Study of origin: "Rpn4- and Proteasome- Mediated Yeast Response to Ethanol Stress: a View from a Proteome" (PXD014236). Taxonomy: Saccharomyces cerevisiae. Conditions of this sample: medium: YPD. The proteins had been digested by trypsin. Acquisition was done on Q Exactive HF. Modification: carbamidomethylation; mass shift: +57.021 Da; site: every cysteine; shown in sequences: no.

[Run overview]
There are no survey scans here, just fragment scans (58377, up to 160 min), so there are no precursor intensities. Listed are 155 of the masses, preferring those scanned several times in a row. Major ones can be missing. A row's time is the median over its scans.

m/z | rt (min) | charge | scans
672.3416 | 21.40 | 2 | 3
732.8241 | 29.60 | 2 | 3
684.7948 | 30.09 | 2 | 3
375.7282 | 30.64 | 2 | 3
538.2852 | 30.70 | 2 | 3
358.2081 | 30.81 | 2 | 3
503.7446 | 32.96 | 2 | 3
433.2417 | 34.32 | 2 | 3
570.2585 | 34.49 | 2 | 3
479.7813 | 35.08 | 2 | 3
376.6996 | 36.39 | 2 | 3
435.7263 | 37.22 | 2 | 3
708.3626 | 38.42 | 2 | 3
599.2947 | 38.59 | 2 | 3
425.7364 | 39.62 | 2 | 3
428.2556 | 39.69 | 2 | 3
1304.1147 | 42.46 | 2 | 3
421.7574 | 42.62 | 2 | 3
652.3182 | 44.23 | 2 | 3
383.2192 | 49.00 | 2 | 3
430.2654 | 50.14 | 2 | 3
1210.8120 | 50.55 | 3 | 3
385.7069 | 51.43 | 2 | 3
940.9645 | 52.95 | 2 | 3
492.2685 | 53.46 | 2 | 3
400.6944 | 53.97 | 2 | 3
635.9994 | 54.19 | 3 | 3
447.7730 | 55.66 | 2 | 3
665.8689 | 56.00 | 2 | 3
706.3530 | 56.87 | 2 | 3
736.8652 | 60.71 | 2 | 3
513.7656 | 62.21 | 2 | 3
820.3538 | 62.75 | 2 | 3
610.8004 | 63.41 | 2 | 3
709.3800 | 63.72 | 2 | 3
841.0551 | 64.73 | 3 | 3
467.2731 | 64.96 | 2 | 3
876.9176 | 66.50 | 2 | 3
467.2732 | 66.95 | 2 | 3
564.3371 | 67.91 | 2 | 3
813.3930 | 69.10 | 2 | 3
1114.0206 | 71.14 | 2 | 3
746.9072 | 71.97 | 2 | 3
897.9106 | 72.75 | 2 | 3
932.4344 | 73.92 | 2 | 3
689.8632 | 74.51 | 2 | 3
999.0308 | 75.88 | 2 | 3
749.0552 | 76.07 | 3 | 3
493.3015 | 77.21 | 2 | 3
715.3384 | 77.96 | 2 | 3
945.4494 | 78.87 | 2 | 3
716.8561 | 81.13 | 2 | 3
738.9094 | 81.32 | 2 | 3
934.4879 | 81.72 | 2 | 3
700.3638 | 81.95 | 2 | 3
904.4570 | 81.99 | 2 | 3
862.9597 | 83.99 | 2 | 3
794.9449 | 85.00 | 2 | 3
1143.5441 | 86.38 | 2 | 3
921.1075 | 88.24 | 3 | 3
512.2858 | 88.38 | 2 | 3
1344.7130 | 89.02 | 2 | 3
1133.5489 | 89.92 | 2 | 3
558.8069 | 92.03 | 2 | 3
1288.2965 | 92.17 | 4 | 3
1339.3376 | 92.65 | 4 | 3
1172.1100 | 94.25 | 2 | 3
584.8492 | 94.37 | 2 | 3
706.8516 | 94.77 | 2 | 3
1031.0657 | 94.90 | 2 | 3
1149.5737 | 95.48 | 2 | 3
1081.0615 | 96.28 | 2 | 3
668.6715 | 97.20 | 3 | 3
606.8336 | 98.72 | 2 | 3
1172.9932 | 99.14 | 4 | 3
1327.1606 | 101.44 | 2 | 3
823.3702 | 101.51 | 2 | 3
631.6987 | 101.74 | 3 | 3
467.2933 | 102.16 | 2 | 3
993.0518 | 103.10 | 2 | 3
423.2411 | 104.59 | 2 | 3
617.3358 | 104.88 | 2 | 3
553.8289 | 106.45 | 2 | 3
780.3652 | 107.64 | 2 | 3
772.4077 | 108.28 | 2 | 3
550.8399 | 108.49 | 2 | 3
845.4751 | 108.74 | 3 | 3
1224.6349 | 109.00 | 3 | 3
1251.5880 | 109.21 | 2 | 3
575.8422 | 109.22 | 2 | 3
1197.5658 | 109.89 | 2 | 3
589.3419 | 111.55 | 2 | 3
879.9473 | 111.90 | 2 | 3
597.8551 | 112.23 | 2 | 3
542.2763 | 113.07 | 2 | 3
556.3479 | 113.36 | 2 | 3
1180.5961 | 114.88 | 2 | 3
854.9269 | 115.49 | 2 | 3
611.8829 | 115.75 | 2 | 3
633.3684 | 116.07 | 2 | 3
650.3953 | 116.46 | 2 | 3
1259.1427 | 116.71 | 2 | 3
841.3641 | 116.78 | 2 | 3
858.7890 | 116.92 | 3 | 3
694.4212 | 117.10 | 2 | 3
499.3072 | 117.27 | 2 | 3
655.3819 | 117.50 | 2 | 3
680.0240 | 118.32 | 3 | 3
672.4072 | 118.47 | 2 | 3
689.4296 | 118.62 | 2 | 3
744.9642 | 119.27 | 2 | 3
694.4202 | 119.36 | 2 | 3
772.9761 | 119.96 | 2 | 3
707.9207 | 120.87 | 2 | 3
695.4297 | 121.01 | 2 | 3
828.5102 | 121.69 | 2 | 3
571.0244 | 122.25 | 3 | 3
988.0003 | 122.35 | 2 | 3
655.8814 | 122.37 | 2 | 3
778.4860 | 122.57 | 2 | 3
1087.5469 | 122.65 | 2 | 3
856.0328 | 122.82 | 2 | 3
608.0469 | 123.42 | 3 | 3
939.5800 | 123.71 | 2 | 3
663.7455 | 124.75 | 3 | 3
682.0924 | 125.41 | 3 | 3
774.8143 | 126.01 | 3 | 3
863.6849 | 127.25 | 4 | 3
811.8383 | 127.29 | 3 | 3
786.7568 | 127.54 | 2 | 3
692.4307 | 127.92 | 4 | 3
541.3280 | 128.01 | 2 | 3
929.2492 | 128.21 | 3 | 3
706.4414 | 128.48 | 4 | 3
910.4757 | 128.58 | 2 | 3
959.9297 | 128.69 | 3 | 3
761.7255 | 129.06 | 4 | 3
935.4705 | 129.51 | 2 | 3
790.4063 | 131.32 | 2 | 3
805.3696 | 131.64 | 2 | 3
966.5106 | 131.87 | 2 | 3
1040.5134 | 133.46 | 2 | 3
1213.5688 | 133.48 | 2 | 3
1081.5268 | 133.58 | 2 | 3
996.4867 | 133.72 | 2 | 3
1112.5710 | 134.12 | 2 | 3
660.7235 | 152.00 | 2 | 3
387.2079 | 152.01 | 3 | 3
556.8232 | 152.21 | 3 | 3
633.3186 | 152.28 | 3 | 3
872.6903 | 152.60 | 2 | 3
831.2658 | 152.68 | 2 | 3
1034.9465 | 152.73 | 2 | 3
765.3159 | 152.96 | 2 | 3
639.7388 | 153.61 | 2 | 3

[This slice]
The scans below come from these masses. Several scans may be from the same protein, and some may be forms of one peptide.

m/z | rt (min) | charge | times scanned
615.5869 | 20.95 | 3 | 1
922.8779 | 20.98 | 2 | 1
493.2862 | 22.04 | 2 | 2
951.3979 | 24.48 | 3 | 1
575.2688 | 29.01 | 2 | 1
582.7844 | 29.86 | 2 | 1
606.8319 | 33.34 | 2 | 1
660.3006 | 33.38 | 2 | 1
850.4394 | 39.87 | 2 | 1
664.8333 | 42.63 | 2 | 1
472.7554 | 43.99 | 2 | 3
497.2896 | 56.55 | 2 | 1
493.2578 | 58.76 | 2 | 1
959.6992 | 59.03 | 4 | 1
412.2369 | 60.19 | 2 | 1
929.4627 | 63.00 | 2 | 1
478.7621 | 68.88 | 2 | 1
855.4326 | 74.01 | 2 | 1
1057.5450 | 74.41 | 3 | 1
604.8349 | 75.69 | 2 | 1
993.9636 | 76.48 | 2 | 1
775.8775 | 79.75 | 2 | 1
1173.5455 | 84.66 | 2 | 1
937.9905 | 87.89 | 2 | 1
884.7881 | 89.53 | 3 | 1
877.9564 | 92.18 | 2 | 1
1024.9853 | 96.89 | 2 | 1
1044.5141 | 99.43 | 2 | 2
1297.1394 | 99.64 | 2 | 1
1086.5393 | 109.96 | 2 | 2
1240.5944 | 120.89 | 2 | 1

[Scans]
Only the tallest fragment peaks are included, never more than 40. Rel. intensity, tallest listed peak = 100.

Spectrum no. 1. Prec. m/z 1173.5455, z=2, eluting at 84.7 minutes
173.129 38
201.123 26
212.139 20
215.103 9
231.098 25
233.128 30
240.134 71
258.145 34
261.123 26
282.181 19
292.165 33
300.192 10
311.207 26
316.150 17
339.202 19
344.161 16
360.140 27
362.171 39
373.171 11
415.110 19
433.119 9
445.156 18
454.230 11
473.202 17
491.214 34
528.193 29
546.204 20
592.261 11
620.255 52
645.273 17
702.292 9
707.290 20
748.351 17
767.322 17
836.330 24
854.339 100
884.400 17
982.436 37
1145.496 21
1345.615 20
Marked peaks: 854.339 y7; 982.436 y8 +K; 1145.496 y9 +Y; 1345.615 y11 +SI; 258.145 b3 +VGT; 702.292 b7; 836.330 y7-H2O; 240.134 b3-H2O; 339.202 b4-H2O; 454.230 b5-H2O; 884.400 b9-H2O; 282.181 SLV-H2O internal; 300.192 SLV internal; 316.150 TVD internal; 344.161 PYT-H2O internal; 360.140 TEE internal; 362.171 PYT internal; 373.171 GTVD internal; 433.119 DDDS internal; 445.156 VDDD internal; 491.214 PYTE internal; 620.255 PYTEE internal; 707.290 PYTEES internal
Proposed peptide: VGTVDDDSLVSIYKPYTEESE (90%)

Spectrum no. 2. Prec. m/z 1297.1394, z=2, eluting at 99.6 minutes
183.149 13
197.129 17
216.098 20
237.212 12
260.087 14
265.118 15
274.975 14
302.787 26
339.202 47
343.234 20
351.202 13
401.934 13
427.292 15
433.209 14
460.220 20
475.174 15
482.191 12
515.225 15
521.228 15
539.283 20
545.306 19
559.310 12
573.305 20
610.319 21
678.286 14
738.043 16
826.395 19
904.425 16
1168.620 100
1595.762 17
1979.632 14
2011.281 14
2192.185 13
Marked peaks: 343.234 y3 +PVK; 559.310 y5 +SE; 1168.620 y11; 216.098 b2 +SQ; 475.174 b5 +GSD; 260.087 GSD internal; 339.202 PLQ internal; 433.209 DFAV internal; 521.228 DIYE internal; 539.283 PLQEA internal; 610.319 PLQEAA internal
Proposed peptide: SQGSDIYEIDFAVPLQEAASEPVK (60%)

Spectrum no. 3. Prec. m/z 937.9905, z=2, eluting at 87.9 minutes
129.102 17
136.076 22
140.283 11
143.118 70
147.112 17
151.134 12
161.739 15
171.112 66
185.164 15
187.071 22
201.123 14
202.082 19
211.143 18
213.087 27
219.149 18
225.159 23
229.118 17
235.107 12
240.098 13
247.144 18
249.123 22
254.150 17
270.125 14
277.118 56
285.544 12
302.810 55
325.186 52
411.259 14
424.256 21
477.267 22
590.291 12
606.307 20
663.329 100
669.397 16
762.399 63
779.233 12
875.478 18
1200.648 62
Marked peaks: 147.112 y1 +K; 477.267 y5; 606.307 y6 +E; 663.329 y7 +G; 762.399 y8 +V; 875.478 y9 +I; 1200.648 y12 +PDI; 171.112 b2 +GI; 129.102 y1-H2O; 143.118 a2; 187.071 GE internal; 201.123 DI-CO internal; 213.087 PD internal; 219.149 VF-CO internal; 229.118 DI internal; 247.144 VF internal; 249.123 FE-CO internal; 277.118 FE internal
Proposed peptide: GIVFEEPDIIVGEGVSSK (90%)

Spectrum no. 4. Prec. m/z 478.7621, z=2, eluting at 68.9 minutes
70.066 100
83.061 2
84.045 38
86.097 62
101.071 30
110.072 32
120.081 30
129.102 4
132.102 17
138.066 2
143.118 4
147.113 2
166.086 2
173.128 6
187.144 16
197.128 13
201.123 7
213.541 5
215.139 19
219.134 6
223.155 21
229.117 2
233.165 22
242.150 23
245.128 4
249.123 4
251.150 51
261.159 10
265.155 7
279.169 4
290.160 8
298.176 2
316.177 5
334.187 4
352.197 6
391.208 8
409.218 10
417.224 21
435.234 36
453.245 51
Marked peaks: 132.102 y1 +L; 251.150 b2 +HL; 352.197 b3 +T; 453.245 b4 +T; 242.150 y2-H2O; 334.187 b3-H2O; 435.234 b4-H2O; 223.155 a2; 187.144 LT-CO internal; 197.128 LT-H2O internal; 215.139 LT internal; 245.128 PF internal; 70.066 imm P; 84.045 imm Q-NH3; 86.097 imm L/I; 101.071 imm Q; 110.072 imm H; 120.081 imm F
Proposed peptide: HLTTPFQL (95%)

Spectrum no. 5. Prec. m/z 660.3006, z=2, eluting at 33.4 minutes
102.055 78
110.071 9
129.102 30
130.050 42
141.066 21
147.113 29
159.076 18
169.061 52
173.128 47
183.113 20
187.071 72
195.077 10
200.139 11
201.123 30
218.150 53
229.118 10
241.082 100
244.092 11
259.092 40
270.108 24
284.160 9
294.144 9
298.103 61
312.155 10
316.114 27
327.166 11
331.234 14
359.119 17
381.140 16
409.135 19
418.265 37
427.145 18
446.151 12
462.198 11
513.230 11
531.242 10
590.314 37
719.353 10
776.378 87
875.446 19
Marked peaks: 147.113 y1 +K; 218.150 y2 +A; 331.234 y3 +I; 418.265 y4 +S; 590.314 y6 +GD; 719.353 y7 +E; 776.378 y8 +G; 875.446 y9 +V; 187.071 b2 +EG; 316.114 b3 +E; 129.102 y1-H2O; 200.139 y2-H2O; 201.123 y2-NH3; 169.061 b2-H2O; 298.103 b3-H2O; 427.145 b4-H2O; 102.055 a1; 159.076 a2; 229.118 EV internal; 241.082 EE-H2O internal; 244.092 GEG internal; 259.092 EE internal; 359.119 GEGD internal
Proposed peptide: EGEEVGEGDSIAK (99%)

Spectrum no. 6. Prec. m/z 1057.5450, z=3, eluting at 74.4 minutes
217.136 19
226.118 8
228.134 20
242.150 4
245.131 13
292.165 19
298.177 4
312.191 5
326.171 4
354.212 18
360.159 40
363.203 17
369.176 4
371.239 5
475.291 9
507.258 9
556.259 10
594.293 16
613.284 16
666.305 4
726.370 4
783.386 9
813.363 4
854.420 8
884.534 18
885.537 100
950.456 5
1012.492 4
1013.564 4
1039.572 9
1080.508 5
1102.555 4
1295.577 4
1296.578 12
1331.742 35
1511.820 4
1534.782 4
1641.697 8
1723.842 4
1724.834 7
Marked peaks: none made
Proposed peptide: unknown

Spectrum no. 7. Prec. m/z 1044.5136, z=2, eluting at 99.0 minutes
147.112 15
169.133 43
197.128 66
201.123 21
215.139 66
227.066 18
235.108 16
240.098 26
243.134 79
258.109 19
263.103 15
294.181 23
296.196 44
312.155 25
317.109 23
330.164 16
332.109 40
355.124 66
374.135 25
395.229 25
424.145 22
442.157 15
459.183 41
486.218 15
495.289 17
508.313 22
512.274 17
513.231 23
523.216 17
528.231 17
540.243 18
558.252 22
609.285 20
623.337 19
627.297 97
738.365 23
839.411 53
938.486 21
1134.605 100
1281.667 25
Marked peaks: 147.112 y1 +K; 294.181 y2 +F; 395.229 y3 +T; 508.313 y4 +I; 623.337 y5 +D; 738.365 y6 +D; 839.411 y7 +T; 938.486 y8 +V; 1134.605 y10 +PV; 1281.667 y11 +F; 243.134 b2 +LE; 486.218 b4 +QD; 215.139 a2; 296.196 PVV internal; 312.155 DIT-H2O internal; 330.164 DIT internal; 332.109 TDD internal; 512.274 PVVTD internal; 627.297 PVVTDD internal
Proposed peptide: LEQDFSSFPVVTDDITFK (99%)

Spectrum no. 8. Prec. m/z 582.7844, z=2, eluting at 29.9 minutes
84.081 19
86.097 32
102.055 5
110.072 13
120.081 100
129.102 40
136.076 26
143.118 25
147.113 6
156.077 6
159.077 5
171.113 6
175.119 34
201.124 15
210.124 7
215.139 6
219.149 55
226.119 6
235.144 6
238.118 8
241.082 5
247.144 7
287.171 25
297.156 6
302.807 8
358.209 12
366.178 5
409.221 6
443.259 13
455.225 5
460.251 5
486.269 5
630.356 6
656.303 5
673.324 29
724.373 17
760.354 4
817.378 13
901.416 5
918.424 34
Marked peaks: 175.119 y1 +R; 673.324 y6; 817.378 y8 +GS; 918.424 y9 +T; 247.144 b2 +FV; 760.354 b8; 656.303 y6-NH3; 219.149 a2; 159.077 TG internal; 201.124 VT internal; 102.055 imm E; 120.081 imm F
Proposed peptide: FVTGSPNGTER (99%)

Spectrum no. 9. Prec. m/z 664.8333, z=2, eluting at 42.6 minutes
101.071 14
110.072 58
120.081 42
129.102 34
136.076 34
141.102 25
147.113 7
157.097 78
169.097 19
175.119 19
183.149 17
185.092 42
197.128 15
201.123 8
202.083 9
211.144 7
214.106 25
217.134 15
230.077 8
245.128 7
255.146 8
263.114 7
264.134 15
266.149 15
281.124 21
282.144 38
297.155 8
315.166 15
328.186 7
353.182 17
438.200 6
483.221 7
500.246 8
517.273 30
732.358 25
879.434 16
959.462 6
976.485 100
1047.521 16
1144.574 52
Marked peaks: 175.119 y1 +R; 517.273 y5; 732.358 y7 +SQ; 879.434 y8 +F; 976.485 y9 +P; 1047.521 y10 +A; 1144.574 y11 +P; 185.092 b2 +SP; 282.144 b3 +P; 353.182 b4 +A; 500.246 y5-NH3; 959.462 y9-NH3; 264.134 b3-H2O; 157.097 a2; 141.102 PA-CO internal; 169.097 PA internal; 217.134 PF-CO internal; 245.128 PF internal; 266.149 PPA internal; 101.071 imm Q; 120.081 imm F
Proposed peptide: SPPAPFSQPSTGR (99%)

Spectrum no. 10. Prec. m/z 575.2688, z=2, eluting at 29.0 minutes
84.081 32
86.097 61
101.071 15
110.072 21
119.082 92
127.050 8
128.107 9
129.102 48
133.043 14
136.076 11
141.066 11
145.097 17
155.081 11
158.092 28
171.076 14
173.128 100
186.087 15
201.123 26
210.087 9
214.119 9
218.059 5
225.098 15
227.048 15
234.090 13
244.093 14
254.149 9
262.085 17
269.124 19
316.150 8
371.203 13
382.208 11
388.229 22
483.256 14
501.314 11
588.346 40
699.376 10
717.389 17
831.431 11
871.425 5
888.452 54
Marked peaks: 388.229 y3 +NVR; 501.314 y4 +I; 588.346 y5 +S; 717.389 y6 +E; 831.431 y7 +N; 888.452 y8 +G; 262.085 b2 +TC; 158.092 y1-NH3; 371.203 y3-NH3; 699.376 y6-H2O; 871.425 y8-NH3; 234.090 a2; 86.097 imm L/I; 133.043 imm C(cam)
Proposed peptide: TCGNESINVR (99%)

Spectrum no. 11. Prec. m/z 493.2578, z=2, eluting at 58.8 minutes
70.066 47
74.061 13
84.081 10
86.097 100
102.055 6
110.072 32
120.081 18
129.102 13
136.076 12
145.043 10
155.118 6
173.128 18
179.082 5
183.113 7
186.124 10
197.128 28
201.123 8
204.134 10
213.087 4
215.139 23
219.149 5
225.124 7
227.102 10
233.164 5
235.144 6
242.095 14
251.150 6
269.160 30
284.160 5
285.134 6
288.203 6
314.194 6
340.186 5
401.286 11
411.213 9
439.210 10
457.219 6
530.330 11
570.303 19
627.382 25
Marked peaks: 269.160 y2 +HL; 570.303 y5 +PGF; 201.123 b2 +LS; 251.150 y2-H2O; 183.113 b2-H2O; 284.160 b3-H2O; 173.128 a2; 285.134 FH internal; 439.210 PGFH internal; 70.066 imm P; 74.061 imm T; 86.097 imm L/I; 110.072 imm H; 120.081 imm F
Proposed peptide: LSTNPGFHL (60%)

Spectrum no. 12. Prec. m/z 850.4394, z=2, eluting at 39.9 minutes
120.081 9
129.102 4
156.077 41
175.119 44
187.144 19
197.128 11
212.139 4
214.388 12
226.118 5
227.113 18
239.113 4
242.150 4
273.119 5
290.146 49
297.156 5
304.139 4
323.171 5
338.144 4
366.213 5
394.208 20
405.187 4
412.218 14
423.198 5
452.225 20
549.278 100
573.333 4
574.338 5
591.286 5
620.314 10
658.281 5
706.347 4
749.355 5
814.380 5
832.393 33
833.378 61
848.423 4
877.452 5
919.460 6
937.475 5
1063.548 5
Marked peaks: 156.077 y1 +H; 227.113 y2 +A; 452.225 y4 +PQ; 549.278 y5 +P; 620.314 y6 +A; 877.452 y9 +GTV; 1063.548 y11 +SV; 412.218 b8++; 338.144 y3-NH3; 197.128 b2-H2O; 706.347 b7-H2O; 187.144 a2; 226.118 PQ internal; 239.113 HT internal; 297.156 PQA internal; 323.171 PPQ internal; 394.208 APPQ internal; 423.198 PSHT internal
Proposed peptide: TLPSHTSVGTVAPPQAH (80%)

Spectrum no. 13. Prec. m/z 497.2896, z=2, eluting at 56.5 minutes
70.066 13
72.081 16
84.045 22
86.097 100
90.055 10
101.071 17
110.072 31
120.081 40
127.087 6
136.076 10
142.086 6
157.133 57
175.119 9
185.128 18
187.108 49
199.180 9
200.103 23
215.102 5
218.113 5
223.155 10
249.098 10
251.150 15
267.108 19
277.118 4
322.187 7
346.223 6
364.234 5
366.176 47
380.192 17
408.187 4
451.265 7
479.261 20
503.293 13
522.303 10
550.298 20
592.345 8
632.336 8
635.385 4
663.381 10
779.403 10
Marked peaks: 90.055 y1 +A; 218.113 y2 +Q; 185.128 b2 +AL; 550.298 b5 +VEH; 663.381 b6 +I; 200.103 y2-H2O; 157.133 a2; 522.303 a5; 635.385 a6; 364.234 HII internal; 366.176 VEH internal; 380.192 EHI internal; 479.261 LVEH internal; 72.081 imm V; 84.045 imm E-H2O; 86.097 imm L/I; 101.071 imm Q; 110.072 imm H
Proposed peptide: ALVEHIIQA (70%)

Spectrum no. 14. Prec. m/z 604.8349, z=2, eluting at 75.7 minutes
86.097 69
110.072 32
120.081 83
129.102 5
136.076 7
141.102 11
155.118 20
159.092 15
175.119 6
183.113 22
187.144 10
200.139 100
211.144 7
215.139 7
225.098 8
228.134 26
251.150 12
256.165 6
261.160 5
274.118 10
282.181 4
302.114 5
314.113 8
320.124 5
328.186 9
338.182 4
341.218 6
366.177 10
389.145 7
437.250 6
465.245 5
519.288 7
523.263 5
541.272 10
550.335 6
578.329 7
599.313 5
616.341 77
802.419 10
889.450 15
Marked peaks: 541.272 y5; 228.134 b2 +NI; 341.218 b3 +L; 523.263 y5-H2O; 200.139 a2; 328.186 LVD internal; 338.182 LHS internal; 366.177 DLH internal; 465.245 VDLH internal; 86.097 imm L/I; 110.072 imm H
Proposed peptide: NILVDLHSQGL (40%)

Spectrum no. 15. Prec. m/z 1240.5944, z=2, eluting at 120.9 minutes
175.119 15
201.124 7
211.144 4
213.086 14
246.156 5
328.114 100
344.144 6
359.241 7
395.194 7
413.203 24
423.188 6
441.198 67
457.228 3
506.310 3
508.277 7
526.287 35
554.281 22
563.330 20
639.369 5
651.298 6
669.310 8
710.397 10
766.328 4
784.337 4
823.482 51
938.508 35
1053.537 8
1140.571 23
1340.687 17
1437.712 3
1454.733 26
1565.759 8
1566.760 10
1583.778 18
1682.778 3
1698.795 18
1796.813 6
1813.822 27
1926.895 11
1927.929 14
Marked peaks: 175.119 y1 +R; 246.156 y2 +A; 359.241 y3 +L; 506.310 y4 +F; 563.330 y5 +G; 710.397 y6 +F; 823.482 y7 +L; 938.508 y8 +D; 1053.537 y9 +D; 1140.571 y10 +S; 1340.687 y12 +VT; 1454.733 y13 +N; 1583.778 y14 +E; 1698.795 y15 +D; 1813.822 y16 +D; 1926.895 y17 +L; 211.144 b2 +IP; 441.198 b4 +DD; 554.281 b5 +L; 1437.712 y13-NH3; 1565.759 y14-H2O; 1796.813 y16-NH3; 423.188 b4-H2O; 413.203 a4; 526.287 a5; 201.124 VT internal; 213.086 PD internal; 328.114 PDD internal; 344.144 DDL internal; 457.228 DDLL internal; 669.310 PDDLLD internal; 1566.760 y14-H2O isotope
Proposed peptide: IPDDLLDDENVTSDDLFGFLAR (99%)

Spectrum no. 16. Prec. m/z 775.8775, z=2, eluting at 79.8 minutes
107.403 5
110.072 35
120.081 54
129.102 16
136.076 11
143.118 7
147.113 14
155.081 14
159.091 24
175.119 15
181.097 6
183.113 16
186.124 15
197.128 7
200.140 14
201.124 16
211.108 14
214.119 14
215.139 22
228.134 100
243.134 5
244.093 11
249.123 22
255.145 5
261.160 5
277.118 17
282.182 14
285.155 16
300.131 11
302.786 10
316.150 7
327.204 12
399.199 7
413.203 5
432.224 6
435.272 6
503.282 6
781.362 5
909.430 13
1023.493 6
Marked peaks: 147.113 y1 +K; 503.282 y4 +NEL; 909.430 y8; 228.134 b2 +IN; 327.204 b3 +V; 129.102 y1-H2O; 211.108 b2-NH3; 200.140 a2; 186.124 NV-CO internal; 214.119 NV internal; 215.139 EL-CO internal; 243.134 EL internal; 244.093 NE internal; 120.081 imm F; 159.091 imm W
Proposed peptide: INVEWGSFDNELK (85%)

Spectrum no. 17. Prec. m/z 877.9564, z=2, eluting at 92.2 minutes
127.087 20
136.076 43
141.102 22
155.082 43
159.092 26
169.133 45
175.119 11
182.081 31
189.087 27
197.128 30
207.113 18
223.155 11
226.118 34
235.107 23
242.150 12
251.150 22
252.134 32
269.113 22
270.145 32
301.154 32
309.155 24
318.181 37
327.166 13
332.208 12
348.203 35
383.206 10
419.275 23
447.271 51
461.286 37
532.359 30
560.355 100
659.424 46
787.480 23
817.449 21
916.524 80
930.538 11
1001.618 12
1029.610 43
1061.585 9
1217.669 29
Marked peaks: 182.081 y1 +Y; 269.113 y2 +S; 197.128 b2 +VP; 447.271 b4 +IH; 560.355 b5 +I; 659.424 b6 +V; 787.480 b7 +Q; 916.524 b8 +E; 1029.610 b9 +L; 1217.669 b11 +MG; 169.133 a2; 419.275 a4; 532.359 a5; 1001.618 a9; 127.087 GP-CO internal; 155.082 GP internal; 189.087 TS internal; 223.155 IH-CO internal; 226.118 GPA internal; 251.150 IH internal; 252.134 PAT-H2O internal; 270.145 PAT internal; 327.166 GPAT internal; 348.203 PIH internal; 461.286 PIHI internal; 136.076 imm Y
Proposed peptide: VPIHIVQELMGPATSY (99%)

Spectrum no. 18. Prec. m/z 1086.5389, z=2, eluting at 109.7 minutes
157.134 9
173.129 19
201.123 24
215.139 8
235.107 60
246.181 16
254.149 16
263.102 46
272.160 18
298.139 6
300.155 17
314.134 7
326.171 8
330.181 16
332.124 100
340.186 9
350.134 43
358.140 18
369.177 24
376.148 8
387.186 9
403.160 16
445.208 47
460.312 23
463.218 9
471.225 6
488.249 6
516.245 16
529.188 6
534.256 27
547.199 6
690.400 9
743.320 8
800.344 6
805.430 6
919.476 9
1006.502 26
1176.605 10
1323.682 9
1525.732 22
Marked peaks: 246.181 y2 +VK; 460.312 y4 +TI; 690.400 y6 +TE; 805.430 y7 +D; 919.476 y8 +N; 1006.502 y9 +S; 1176.605 y11 +GI; 1323.682 y12 +F; 1525.732 y14 +SD; 263.102 b2 +DF; 350.134 b3 +S; 463.218 b4 +L; 534.256 b5 +A; 332.124 b3-H2O; 445.208 b4-H2O; 516.245 b5-H2O; 235.107 a2; 173.129 SL-CO internal; 201.123 SL internal; 215.139 TI internal; 254.149 SLA-H2O internal; 272.160 SLA internal; 387.186 AISD internal
Proposed peptide: DFSLAISDFGISNDTETIVK (99%)

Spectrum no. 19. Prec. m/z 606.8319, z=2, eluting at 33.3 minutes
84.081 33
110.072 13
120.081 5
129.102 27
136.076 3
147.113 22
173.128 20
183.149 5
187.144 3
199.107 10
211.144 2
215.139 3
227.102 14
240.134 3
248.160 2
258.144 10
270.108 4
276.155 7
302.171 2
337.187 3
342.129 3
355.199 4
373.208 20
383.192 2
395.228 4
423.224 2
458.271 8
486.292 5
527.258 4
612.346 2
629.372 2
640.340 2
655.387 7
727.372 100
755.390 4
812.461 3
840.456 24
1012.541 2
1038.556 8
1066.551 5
Marked peaks: 147.113 y1 +K; 276.155 y2 +E; 373.208 y3 +P; 486.292 y4 +L; 755.390 y7 +PGD; 1012.541 y9 +TR; 302.171 b3 +SLT; 458.271 b4 +R; 612.346 b6 +PG; 727.372 b7 +D; 840.456 b8 +L; 1066.551 b10 +PE; 129.102 y1-H2O; 258.144 y2-H2O; 355.199 y3-H2O; 173.128 a2; 812.461 a8; 1038.556 a10; 183.149 LP-CO internal; 187.144 LT-CO internal; 199.107 PE-CO internal; 211.144 LP internal; 215.139 LT internal; 227.102 PE internal; 270.108 PGD internal; 383.192 PGDL internal; 84.081 imm K-NH3
Proposed peptide: SLTRPGDLPEK (99%)

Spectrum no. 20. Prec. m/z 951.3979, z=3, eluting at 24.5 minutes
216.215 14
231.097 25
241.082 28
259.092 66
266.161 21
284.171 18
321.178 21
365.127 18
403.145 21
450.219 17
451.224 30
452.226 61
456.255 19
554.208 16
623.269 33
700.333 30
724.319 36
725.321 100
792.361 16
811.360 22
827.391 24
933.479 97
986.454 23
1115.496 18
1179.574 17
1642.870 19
Marked peaks: 284.171 y2 +HK; 456.255 y4 +AT; 700.333 y6 +DE; 450.219 y8++ +AQ; 986.454 y9 +S; 1115.496 y10 +E; 259.092 b2 +EE; 266.161 y2-H2O; 811.360 y7-NH3; 241.082 b2-H2O; 725.321 b6-H2O; 231.097 a2
Proposed peptide: EEIEQNEHNEEGNGQESAQDEATHK (90%)

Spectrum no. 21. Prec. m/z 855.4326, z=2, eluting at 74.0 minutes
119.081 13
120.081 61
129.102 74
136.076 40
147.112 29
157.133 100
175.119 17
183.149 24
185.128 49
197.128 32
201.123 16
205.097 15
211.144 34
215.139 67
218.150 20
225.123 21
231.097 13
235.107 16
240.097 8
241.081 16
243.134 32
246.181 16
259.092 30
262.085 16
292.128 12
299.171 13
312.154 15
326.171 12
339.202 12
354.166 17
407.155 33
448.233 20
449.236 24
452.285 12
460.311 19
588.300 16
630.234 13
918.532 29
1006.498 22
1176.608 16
Compared with scan 18, this peptide measures about 462.21 Da lighter. Shared peaks include that scan's y2, y4, y9 and y11.
Marked peaks: 147.112 y1 +K; 246.181 y2 +V; 460.311 y4 +TI; 1006.498 y9; 1176.608 y11 +GI; 185.128 b2 +AI; 129.102 y1-H2O; 157.133 a2; 407.155 SDFG internal; 120.081 imm F
Proposed peptide: AISDFGISNDTETIVK (90%)

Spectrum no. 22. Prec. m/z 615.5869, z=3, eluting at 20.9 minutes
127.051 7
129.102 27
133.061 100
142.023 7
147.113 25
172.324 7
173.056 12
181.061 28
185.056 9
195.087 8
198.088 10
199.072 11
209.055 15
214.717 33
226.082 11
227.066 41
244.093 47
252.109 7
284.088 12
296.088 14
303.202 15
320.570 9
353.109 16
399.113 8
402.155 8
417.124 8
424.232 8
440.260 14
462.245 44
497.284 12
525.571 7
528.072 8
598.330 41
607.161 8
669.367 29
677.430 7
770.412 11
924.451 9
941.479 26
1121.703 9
Marked peaks: 147.113 y1 +K; 303.202 y3 +GV; 440.260 y4 +H; 497.284 y5 +G; 598.330 y6 +T; 669.367 y7 +A; 770.412 y8 +T; 941.479 y10 +GN; 244.093 b2 +DQ; 129.102 y1-H2O; 924.451 y10-NH3; 226.082 b2-H2O; 227.066 b2-NH3; 173.056 GD internal; 195.087 GH internal; 252.109 GHG internal; 417.124 EGDD internal
Proposed peptide: DQEGDDEDGNTATGHGVK (99%)

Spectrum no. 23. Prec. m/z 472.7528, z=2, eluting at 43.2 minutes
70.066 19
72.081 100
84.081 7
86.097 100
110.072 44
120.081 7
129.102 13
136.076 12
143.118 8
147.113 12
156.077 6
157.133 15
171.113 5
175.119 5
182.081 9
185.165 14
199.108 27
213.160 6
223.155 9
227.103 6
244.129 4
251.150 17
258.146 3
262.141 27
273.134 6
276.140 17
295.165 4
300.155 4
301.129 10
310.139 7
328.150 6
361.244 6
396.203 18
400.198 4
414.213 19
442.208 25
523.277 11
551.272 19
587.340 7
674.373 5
Marked peaks: 182.081 y1 +Y; 295.165 y2 +L; 251.150 b2 +HL; 414.213 b3 +Y; 551.272 b4 +H; 276.140 b4++; 396.203 b3-H2O; 223.155 a2; 523.277 a4; 185.165 VL-CO internal; 213.160 VL internal; 273.134 YH-CO internal; 301.129 YH internal; 400.198 YHV internal; 72.081 imm V; 86.097 imm L/I; 110.072 imm H; 136.076 imm Y
Proposed peptide: HLYHVLY (90%)

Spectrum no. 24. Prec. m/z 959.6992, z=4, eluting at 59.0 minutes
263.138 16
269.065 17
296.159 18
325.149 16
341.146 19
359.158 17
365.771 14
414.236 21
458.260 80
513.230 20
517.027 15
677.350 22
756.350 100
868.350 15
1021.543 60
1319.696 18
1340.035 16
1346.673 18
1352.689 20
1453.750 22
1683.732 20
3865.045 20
Marked peaks: 1021.543 y9; 1352.689 y12 +PSF; 1453.750 y13 +T; 359.158 b3 +DKD; 1683.732 b15; 341.146 b3-H2O; 296.159 PPT internal
Proposed peptide: DKDVPMVDSHEATEEPPTTSTNTPSFPHLAQEQAK selected as M+1 (60%)

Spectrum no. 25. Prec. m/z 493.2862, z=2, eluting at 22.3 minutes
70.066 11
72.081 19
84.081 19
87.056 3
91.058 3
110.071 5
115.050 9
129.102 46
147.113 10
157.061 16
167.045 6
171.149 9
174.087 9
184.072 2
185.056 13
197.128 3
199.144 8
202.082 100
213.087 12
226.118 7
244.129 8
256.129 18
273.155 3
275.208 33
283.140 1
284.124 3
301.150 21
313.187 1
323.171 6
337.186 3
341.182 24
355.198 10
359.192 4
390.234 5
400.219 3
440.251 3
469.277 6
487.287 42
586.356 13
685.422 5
Marked peaks: 147.113 y1 +K; 275.208 y2 +K; 390.234 y3 +D; 487.287 y4 +P; 586.356 y5 +V; 685.422 y6 +V; 202.082 b2 +SN; 301.150 b3 +V; 400.219 b4 +V; 129.102 y1-H2O; 469.277 y4-H2O; 184.072 b2-H2O; 185.056 b2-NH3; 283.140 b3-H2O; 284.124 b3-NH3; 174.087 a2; 273.155 a3; 171.149 VV-CO internal; 197.128 VP internal; 199.144 VV internal; 213.087 PD internal; 244.129 DK internal; 313.187 NVV internal; 341.182 PDK internal; 440.251 VPDK internal; 70.066 imm P; 72.081 imm V; 84.081 imm K-NH3; 87.056 imm N
Proposed peptide: SNVVVPDKK (99%)

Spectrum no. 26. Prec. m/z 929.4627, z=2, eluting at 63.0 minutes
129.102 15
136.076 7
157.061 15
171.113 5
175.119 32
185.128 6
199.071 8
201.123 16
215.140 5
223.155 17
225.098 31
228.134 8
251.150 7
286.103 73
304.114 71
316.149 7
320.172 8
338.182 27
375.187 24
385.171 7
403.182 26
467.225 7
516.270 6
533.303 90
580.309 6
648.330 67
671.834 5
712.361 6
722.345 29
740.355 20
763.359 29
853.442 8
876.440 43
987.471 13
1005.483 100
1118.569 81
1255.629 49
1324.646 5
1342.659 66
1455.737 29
Marked peaks: 175.119 y1 +R; 533.303 y5; 648.330 y6 +D; 763.359 y7 +D; 876.440 y8 +I; 1005.483 y9 +E; 1118.569 y10 +I; 1255.629 y11 +H; 1342.659 y12 +S; 671.834 y12++; 1455.737 y13 +L; 304.114 b3 +SSE; 403.182 b4 +V; 516.270 b5 +L; 740.355 b7 +SH; 853.442 b8 +I; 987.471 y9-H2O; 1324.646 y12-H2O; 157.061 b2-H2O; 286.103 b3-H2O; 385.171 b4-H2O; 722.345 b7-H2O; 375.187 a4; 712.361 a7; 171.113 GL internal; 201.123 LS internal; 223.155 HI-CO internal; 225.098 SH internal; 251.150 HI internal; 316.149 SEV internal; 320.172 LSH-H2O internal; 338.182 LSH internal; 467.225 SHIE internal
Proposed peptide: SSEVLSHIEIDDSTGLR (99%)

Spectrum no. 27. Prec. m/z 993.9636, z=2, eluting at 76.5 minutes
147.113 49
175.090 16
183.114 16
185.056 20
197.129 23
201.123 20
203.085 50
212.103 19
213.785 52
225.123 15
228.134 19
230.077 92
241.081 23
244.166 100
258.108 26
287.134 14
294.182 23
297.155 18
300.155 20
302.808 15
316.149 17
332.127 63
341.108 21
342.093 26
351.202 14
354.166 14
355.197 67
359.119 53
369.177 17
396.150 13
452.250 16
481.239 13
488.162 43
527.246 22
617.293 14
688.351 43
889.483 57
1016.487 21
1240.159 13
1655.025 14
Marked peaks: 147.113 y1 +K; 244.166 y2 +P; 688.351 y6; 1016.487 y9 +DNV; 230.077 b2 +DN; 359.119 b3 +E; 488.162 b4 +E; 355.197 y3-H2O; 341.108 b3-H2O; 342.093 b3-NH3; 183.114 SL-H2O internal; 201.123 SL internal; 258.108 QE internal; 316.149 SLD internal
Proposed peptide: DNEELQEIDNVSLDEPK (90%)

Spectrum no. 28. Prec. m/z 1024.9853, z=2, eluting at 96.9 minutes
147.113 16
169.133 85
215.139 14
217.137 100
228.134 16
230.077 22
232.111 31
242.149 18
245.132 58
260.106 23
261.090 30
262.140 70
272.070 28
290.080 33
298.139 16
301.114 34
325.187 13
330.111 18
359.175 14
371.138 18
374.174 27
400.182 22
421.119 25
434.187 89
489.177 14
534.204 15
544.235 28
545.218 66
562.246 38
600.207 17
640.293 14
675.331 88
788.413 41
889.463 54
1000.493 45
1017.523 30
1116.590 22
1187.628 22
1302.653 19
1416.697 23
Marked peaks: 147.113 y1 +K; 262.140 y2 +D; 434.187 y4 +GD; 562.246 y5 +Q; 675.331 y6 +L; 788.413 y7 +L; 889.463 y8 +T; 1017.523 y9 +Q; 1116.590 y10 +V; 1187.628 y11 +A; 1302.653 y12 +D; 1416.697 y13 +N; 245.132 b2 +LM; 374.174 b3 +E; 534.204 b4 +C; 544.235 y5-H2O; 545.218 y5-NH3; 1000.493 y9-NH3; 217.137 a2; 215.139 TL internal; 228.134 VQ internal; 230.077 ND internal; 232.111 CV-CO internal; 242.149 LQ internal; 260.106 CV internal; 261.090 ME internal; 272.070 EC-H2O internal; 290.080 EC internal; 301.114 NDA internal; 400.182 VNDA internal; 421.119 MEC internal; 489.177 CVND internal
Proposed peptide: LMECVNDAVQTLLQGDDK (99%)

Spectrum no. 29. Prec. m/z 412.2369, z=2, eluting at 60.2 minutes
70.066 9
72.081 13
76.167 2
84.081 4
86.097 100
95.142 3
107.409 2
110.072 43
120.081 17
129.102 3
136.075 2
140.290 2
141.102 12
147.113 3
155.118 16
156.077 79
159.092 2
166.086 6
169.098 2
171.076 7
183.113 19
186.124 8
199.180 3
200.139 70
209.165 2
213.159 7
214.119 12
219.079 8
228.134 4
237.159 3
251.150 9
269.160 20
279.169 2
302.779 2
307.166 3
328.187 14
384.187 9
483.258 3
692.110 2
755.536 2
Marked peaks: 156.077 y1 +H; 269.160 y2 +L; 384.187 y3 +D; 483.258 y4 +V; 228.134 b2 +NI; 251.150 y2-H2O; 200.139 a2; 213.159 LV internal; 328.187 LVD internal; 72.081 imm V; 86.097 imm L/I; 110.072 imm H
Proposed peptide: NILVDLH (95%)

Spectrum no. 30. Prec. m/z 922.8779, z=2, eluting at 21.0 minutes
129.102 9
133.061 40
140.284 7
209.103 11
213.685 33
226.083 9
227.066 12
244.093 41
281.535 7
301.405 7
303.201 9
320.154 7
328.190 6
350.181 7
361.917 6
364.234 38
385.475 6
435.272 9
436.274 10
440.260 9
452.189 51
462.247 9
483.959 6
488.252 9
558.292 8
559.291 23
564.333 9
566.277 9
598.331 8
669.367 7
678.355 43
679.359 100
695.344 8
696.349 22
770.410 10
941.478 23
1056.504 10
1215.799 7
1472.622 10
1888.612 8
The same neutral mass as scan 22, at another charge and at about the same time. The peaks in common include that scan's b2, y3, y4, y6, y7, y8 and y10.
Marked peaks: 303.201 y3 +GVK; 440.260 y4 +H; 598.331 y6 +TG; 669.367 y7 +A; 770.410 y8 +T; 941.478 y10 +GN; 1056.504 y11 +D; 1472.622 y15; 244.093 b2 +DQ; 129.102 y1-H2O; 226.083 b2-H2O; 227.066 b2-NH3
Proposed peptide: DQEGDDEDGNTATGHGVK (99%)

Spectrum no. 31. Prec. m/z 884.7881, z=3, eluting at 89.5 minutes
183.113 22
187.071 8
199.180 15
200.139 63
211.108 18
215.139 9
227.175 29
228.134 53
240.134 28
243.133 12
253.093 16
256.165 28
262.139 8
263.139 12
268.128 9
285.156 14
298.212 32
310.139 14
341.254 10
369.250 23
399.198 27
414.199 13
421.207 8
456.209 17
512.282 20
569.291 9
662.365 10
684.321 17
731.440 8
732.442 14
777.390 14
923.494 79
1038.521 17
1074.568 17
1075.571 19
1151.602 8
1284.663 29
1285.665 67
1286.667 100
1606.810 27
Marked peaks: 262.139 y2 +DK; 399.198 y3 +H; 512.282 y4 +L; 923.494 y8; 1038.521 y9 +D; 1151.602 y10 +I; 1606.810 y14; 228.134 b2 +NL; 285.156 b3 +G; 414.199 b4 +E; 211.108 b2-NH3; 268.128 b3-NH3; 200.139 a2; 421.207 GTVY internal; 456.209 PTEQ internal; 569.291 PTEQI internal; 662.365 PNSILH internal; 684.321 PTEQID internal
Proposed peptide: NLGEVGTVYIPTEQIDPNSILHDK (90%)

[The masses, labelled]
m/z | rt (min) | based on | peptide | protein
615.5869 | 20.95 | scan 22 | DQEGDDEDGNTATGHGVK | RSC8
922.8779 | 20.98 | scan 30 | DQEGDDEDGNTATGHGVK | RSC8
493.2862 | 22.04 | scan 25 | SNVVVPDKK | WTM1
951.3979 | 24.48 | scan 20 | EEIEQNEHNEEGNGQESAQDEATHK | UBP1
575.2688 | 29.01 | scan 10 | TCGNESINVR | RSC8
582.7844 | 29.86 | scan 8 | FVTGSPNGTER | GLK1
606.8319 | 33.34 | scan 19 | SLTRPGDLPEK | WTM1
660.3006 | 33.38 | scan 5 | EGEEVGEGDSIAK | RSC8
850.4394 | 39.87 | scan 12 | TLPSHTSVGTVAPPQAH (uncertain) | NRD1, if the peptide is right
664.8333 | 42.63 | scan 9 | SPPAPFSQPSTGR | NRD1
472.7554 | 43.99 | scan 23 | HLYHVLY | RPL19A
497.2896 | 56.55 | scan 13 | ALVEHIIQA (uncertain) | RPL19A, if the peptide is right
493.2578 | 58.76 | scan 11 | LSTNPGFHL (uncertain) | GLK1, if the peptide is right
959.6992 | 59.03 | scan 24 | DKDVPMVDSHEATEEPPTTSTNTPSFPHLAQEQAK selected as M+1 (uncertain) | RSC8, if the peptide is right
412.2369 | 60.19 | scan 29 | NILVDLH | GLK1 (or a close relative)
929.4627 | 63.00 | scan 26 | SSEVLSHIEIDDSTGLR | GLK1
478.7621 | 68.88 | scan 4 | HLTTPFQL | GLK1
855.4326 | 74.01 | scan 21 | AISDFGISNDTETIVK | WTM1
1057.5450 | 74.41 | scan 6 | not assigned | -
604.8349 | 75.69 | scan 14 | NILVDLHSQGL (only a guess) | GLK1, if the peptide is right
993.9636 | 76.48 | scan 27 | DNEELQEIDNVSLDEPK | UBP1
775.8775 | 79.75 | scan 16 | INVEWGSFDNELK | GLK1
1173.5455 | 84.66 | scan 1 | VGTVDDDSLVSIYKPYTEESE | WTM1
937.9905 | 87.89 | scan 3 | GIVFEEPDIIVGEGVSSK | NRD1
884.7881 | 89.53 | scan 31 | NLGEVGTVYIPTEQIDPNSILHDK | UBP1
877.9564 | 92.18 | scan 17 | VPIHIVQELMGPATSY | WTM1
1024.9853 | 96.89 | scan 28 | LMECVNDAVQTLLQGDDK | RSC8
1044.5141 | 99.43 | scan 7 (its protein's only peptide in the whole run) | LEQDFSSFPVVTDDITFK | TPS3 (rests on one peptide)
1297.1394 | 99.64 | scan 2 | SQGSDIYEIDFAVPLQEAASEPVK (uncertain) | WTM1, if the peptide is right
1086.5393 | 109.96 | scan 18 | DFSLAISDFGISNDTETIVK | WTM1
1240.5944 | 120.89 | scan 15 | IPDDLLDDENVTSDDLFGFLAR | GLK1

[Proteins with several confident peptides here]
- Scans 1, 17, 18, 19, 21 and 25: 6 peptides of Transcriptional modulator WTM1 (WTM1, Q12363). These scans cover residues 41-49, 140-155, 160-190 and 417-437 of its 437 residues. Scan 2 may belong here too.
- Scans 3 and 9: 2 peptides of Protein NRD1 (NRD1, P53617). These scans cover residues 265-277 and 454-471 of its 575 residues. Scan 12 may belong here too.
- Scans 4, 8, 15, 16, 26 and 29: 6 peptides of Glucokinase-1 (GLK1, P17709). These scans cover residues 68-78, 113-134, 286-298, 337-343 and 361-385 of its 500 residues. 1 of the peptides could also come from a close relative. Scans 11 and 14 may belong here too.
- Scans 5, 10, 22, 28 and 30: 4 peptides of Chromatin structure-remodeling complex protein RSC8 (RSC8, P43609). These scans cover residues 262-271, 389-406, 512-529 and 534-546 of its 557 residues. Scan 24 may belong here too.
- Scans 20, 27 and 31: 3 peptides of Ubiquitin carboxyl-terminal hydrolase 1 (UBP1, P25037). These scans cover residues 138-162, 290-313 and 627-643 of its 809 residues.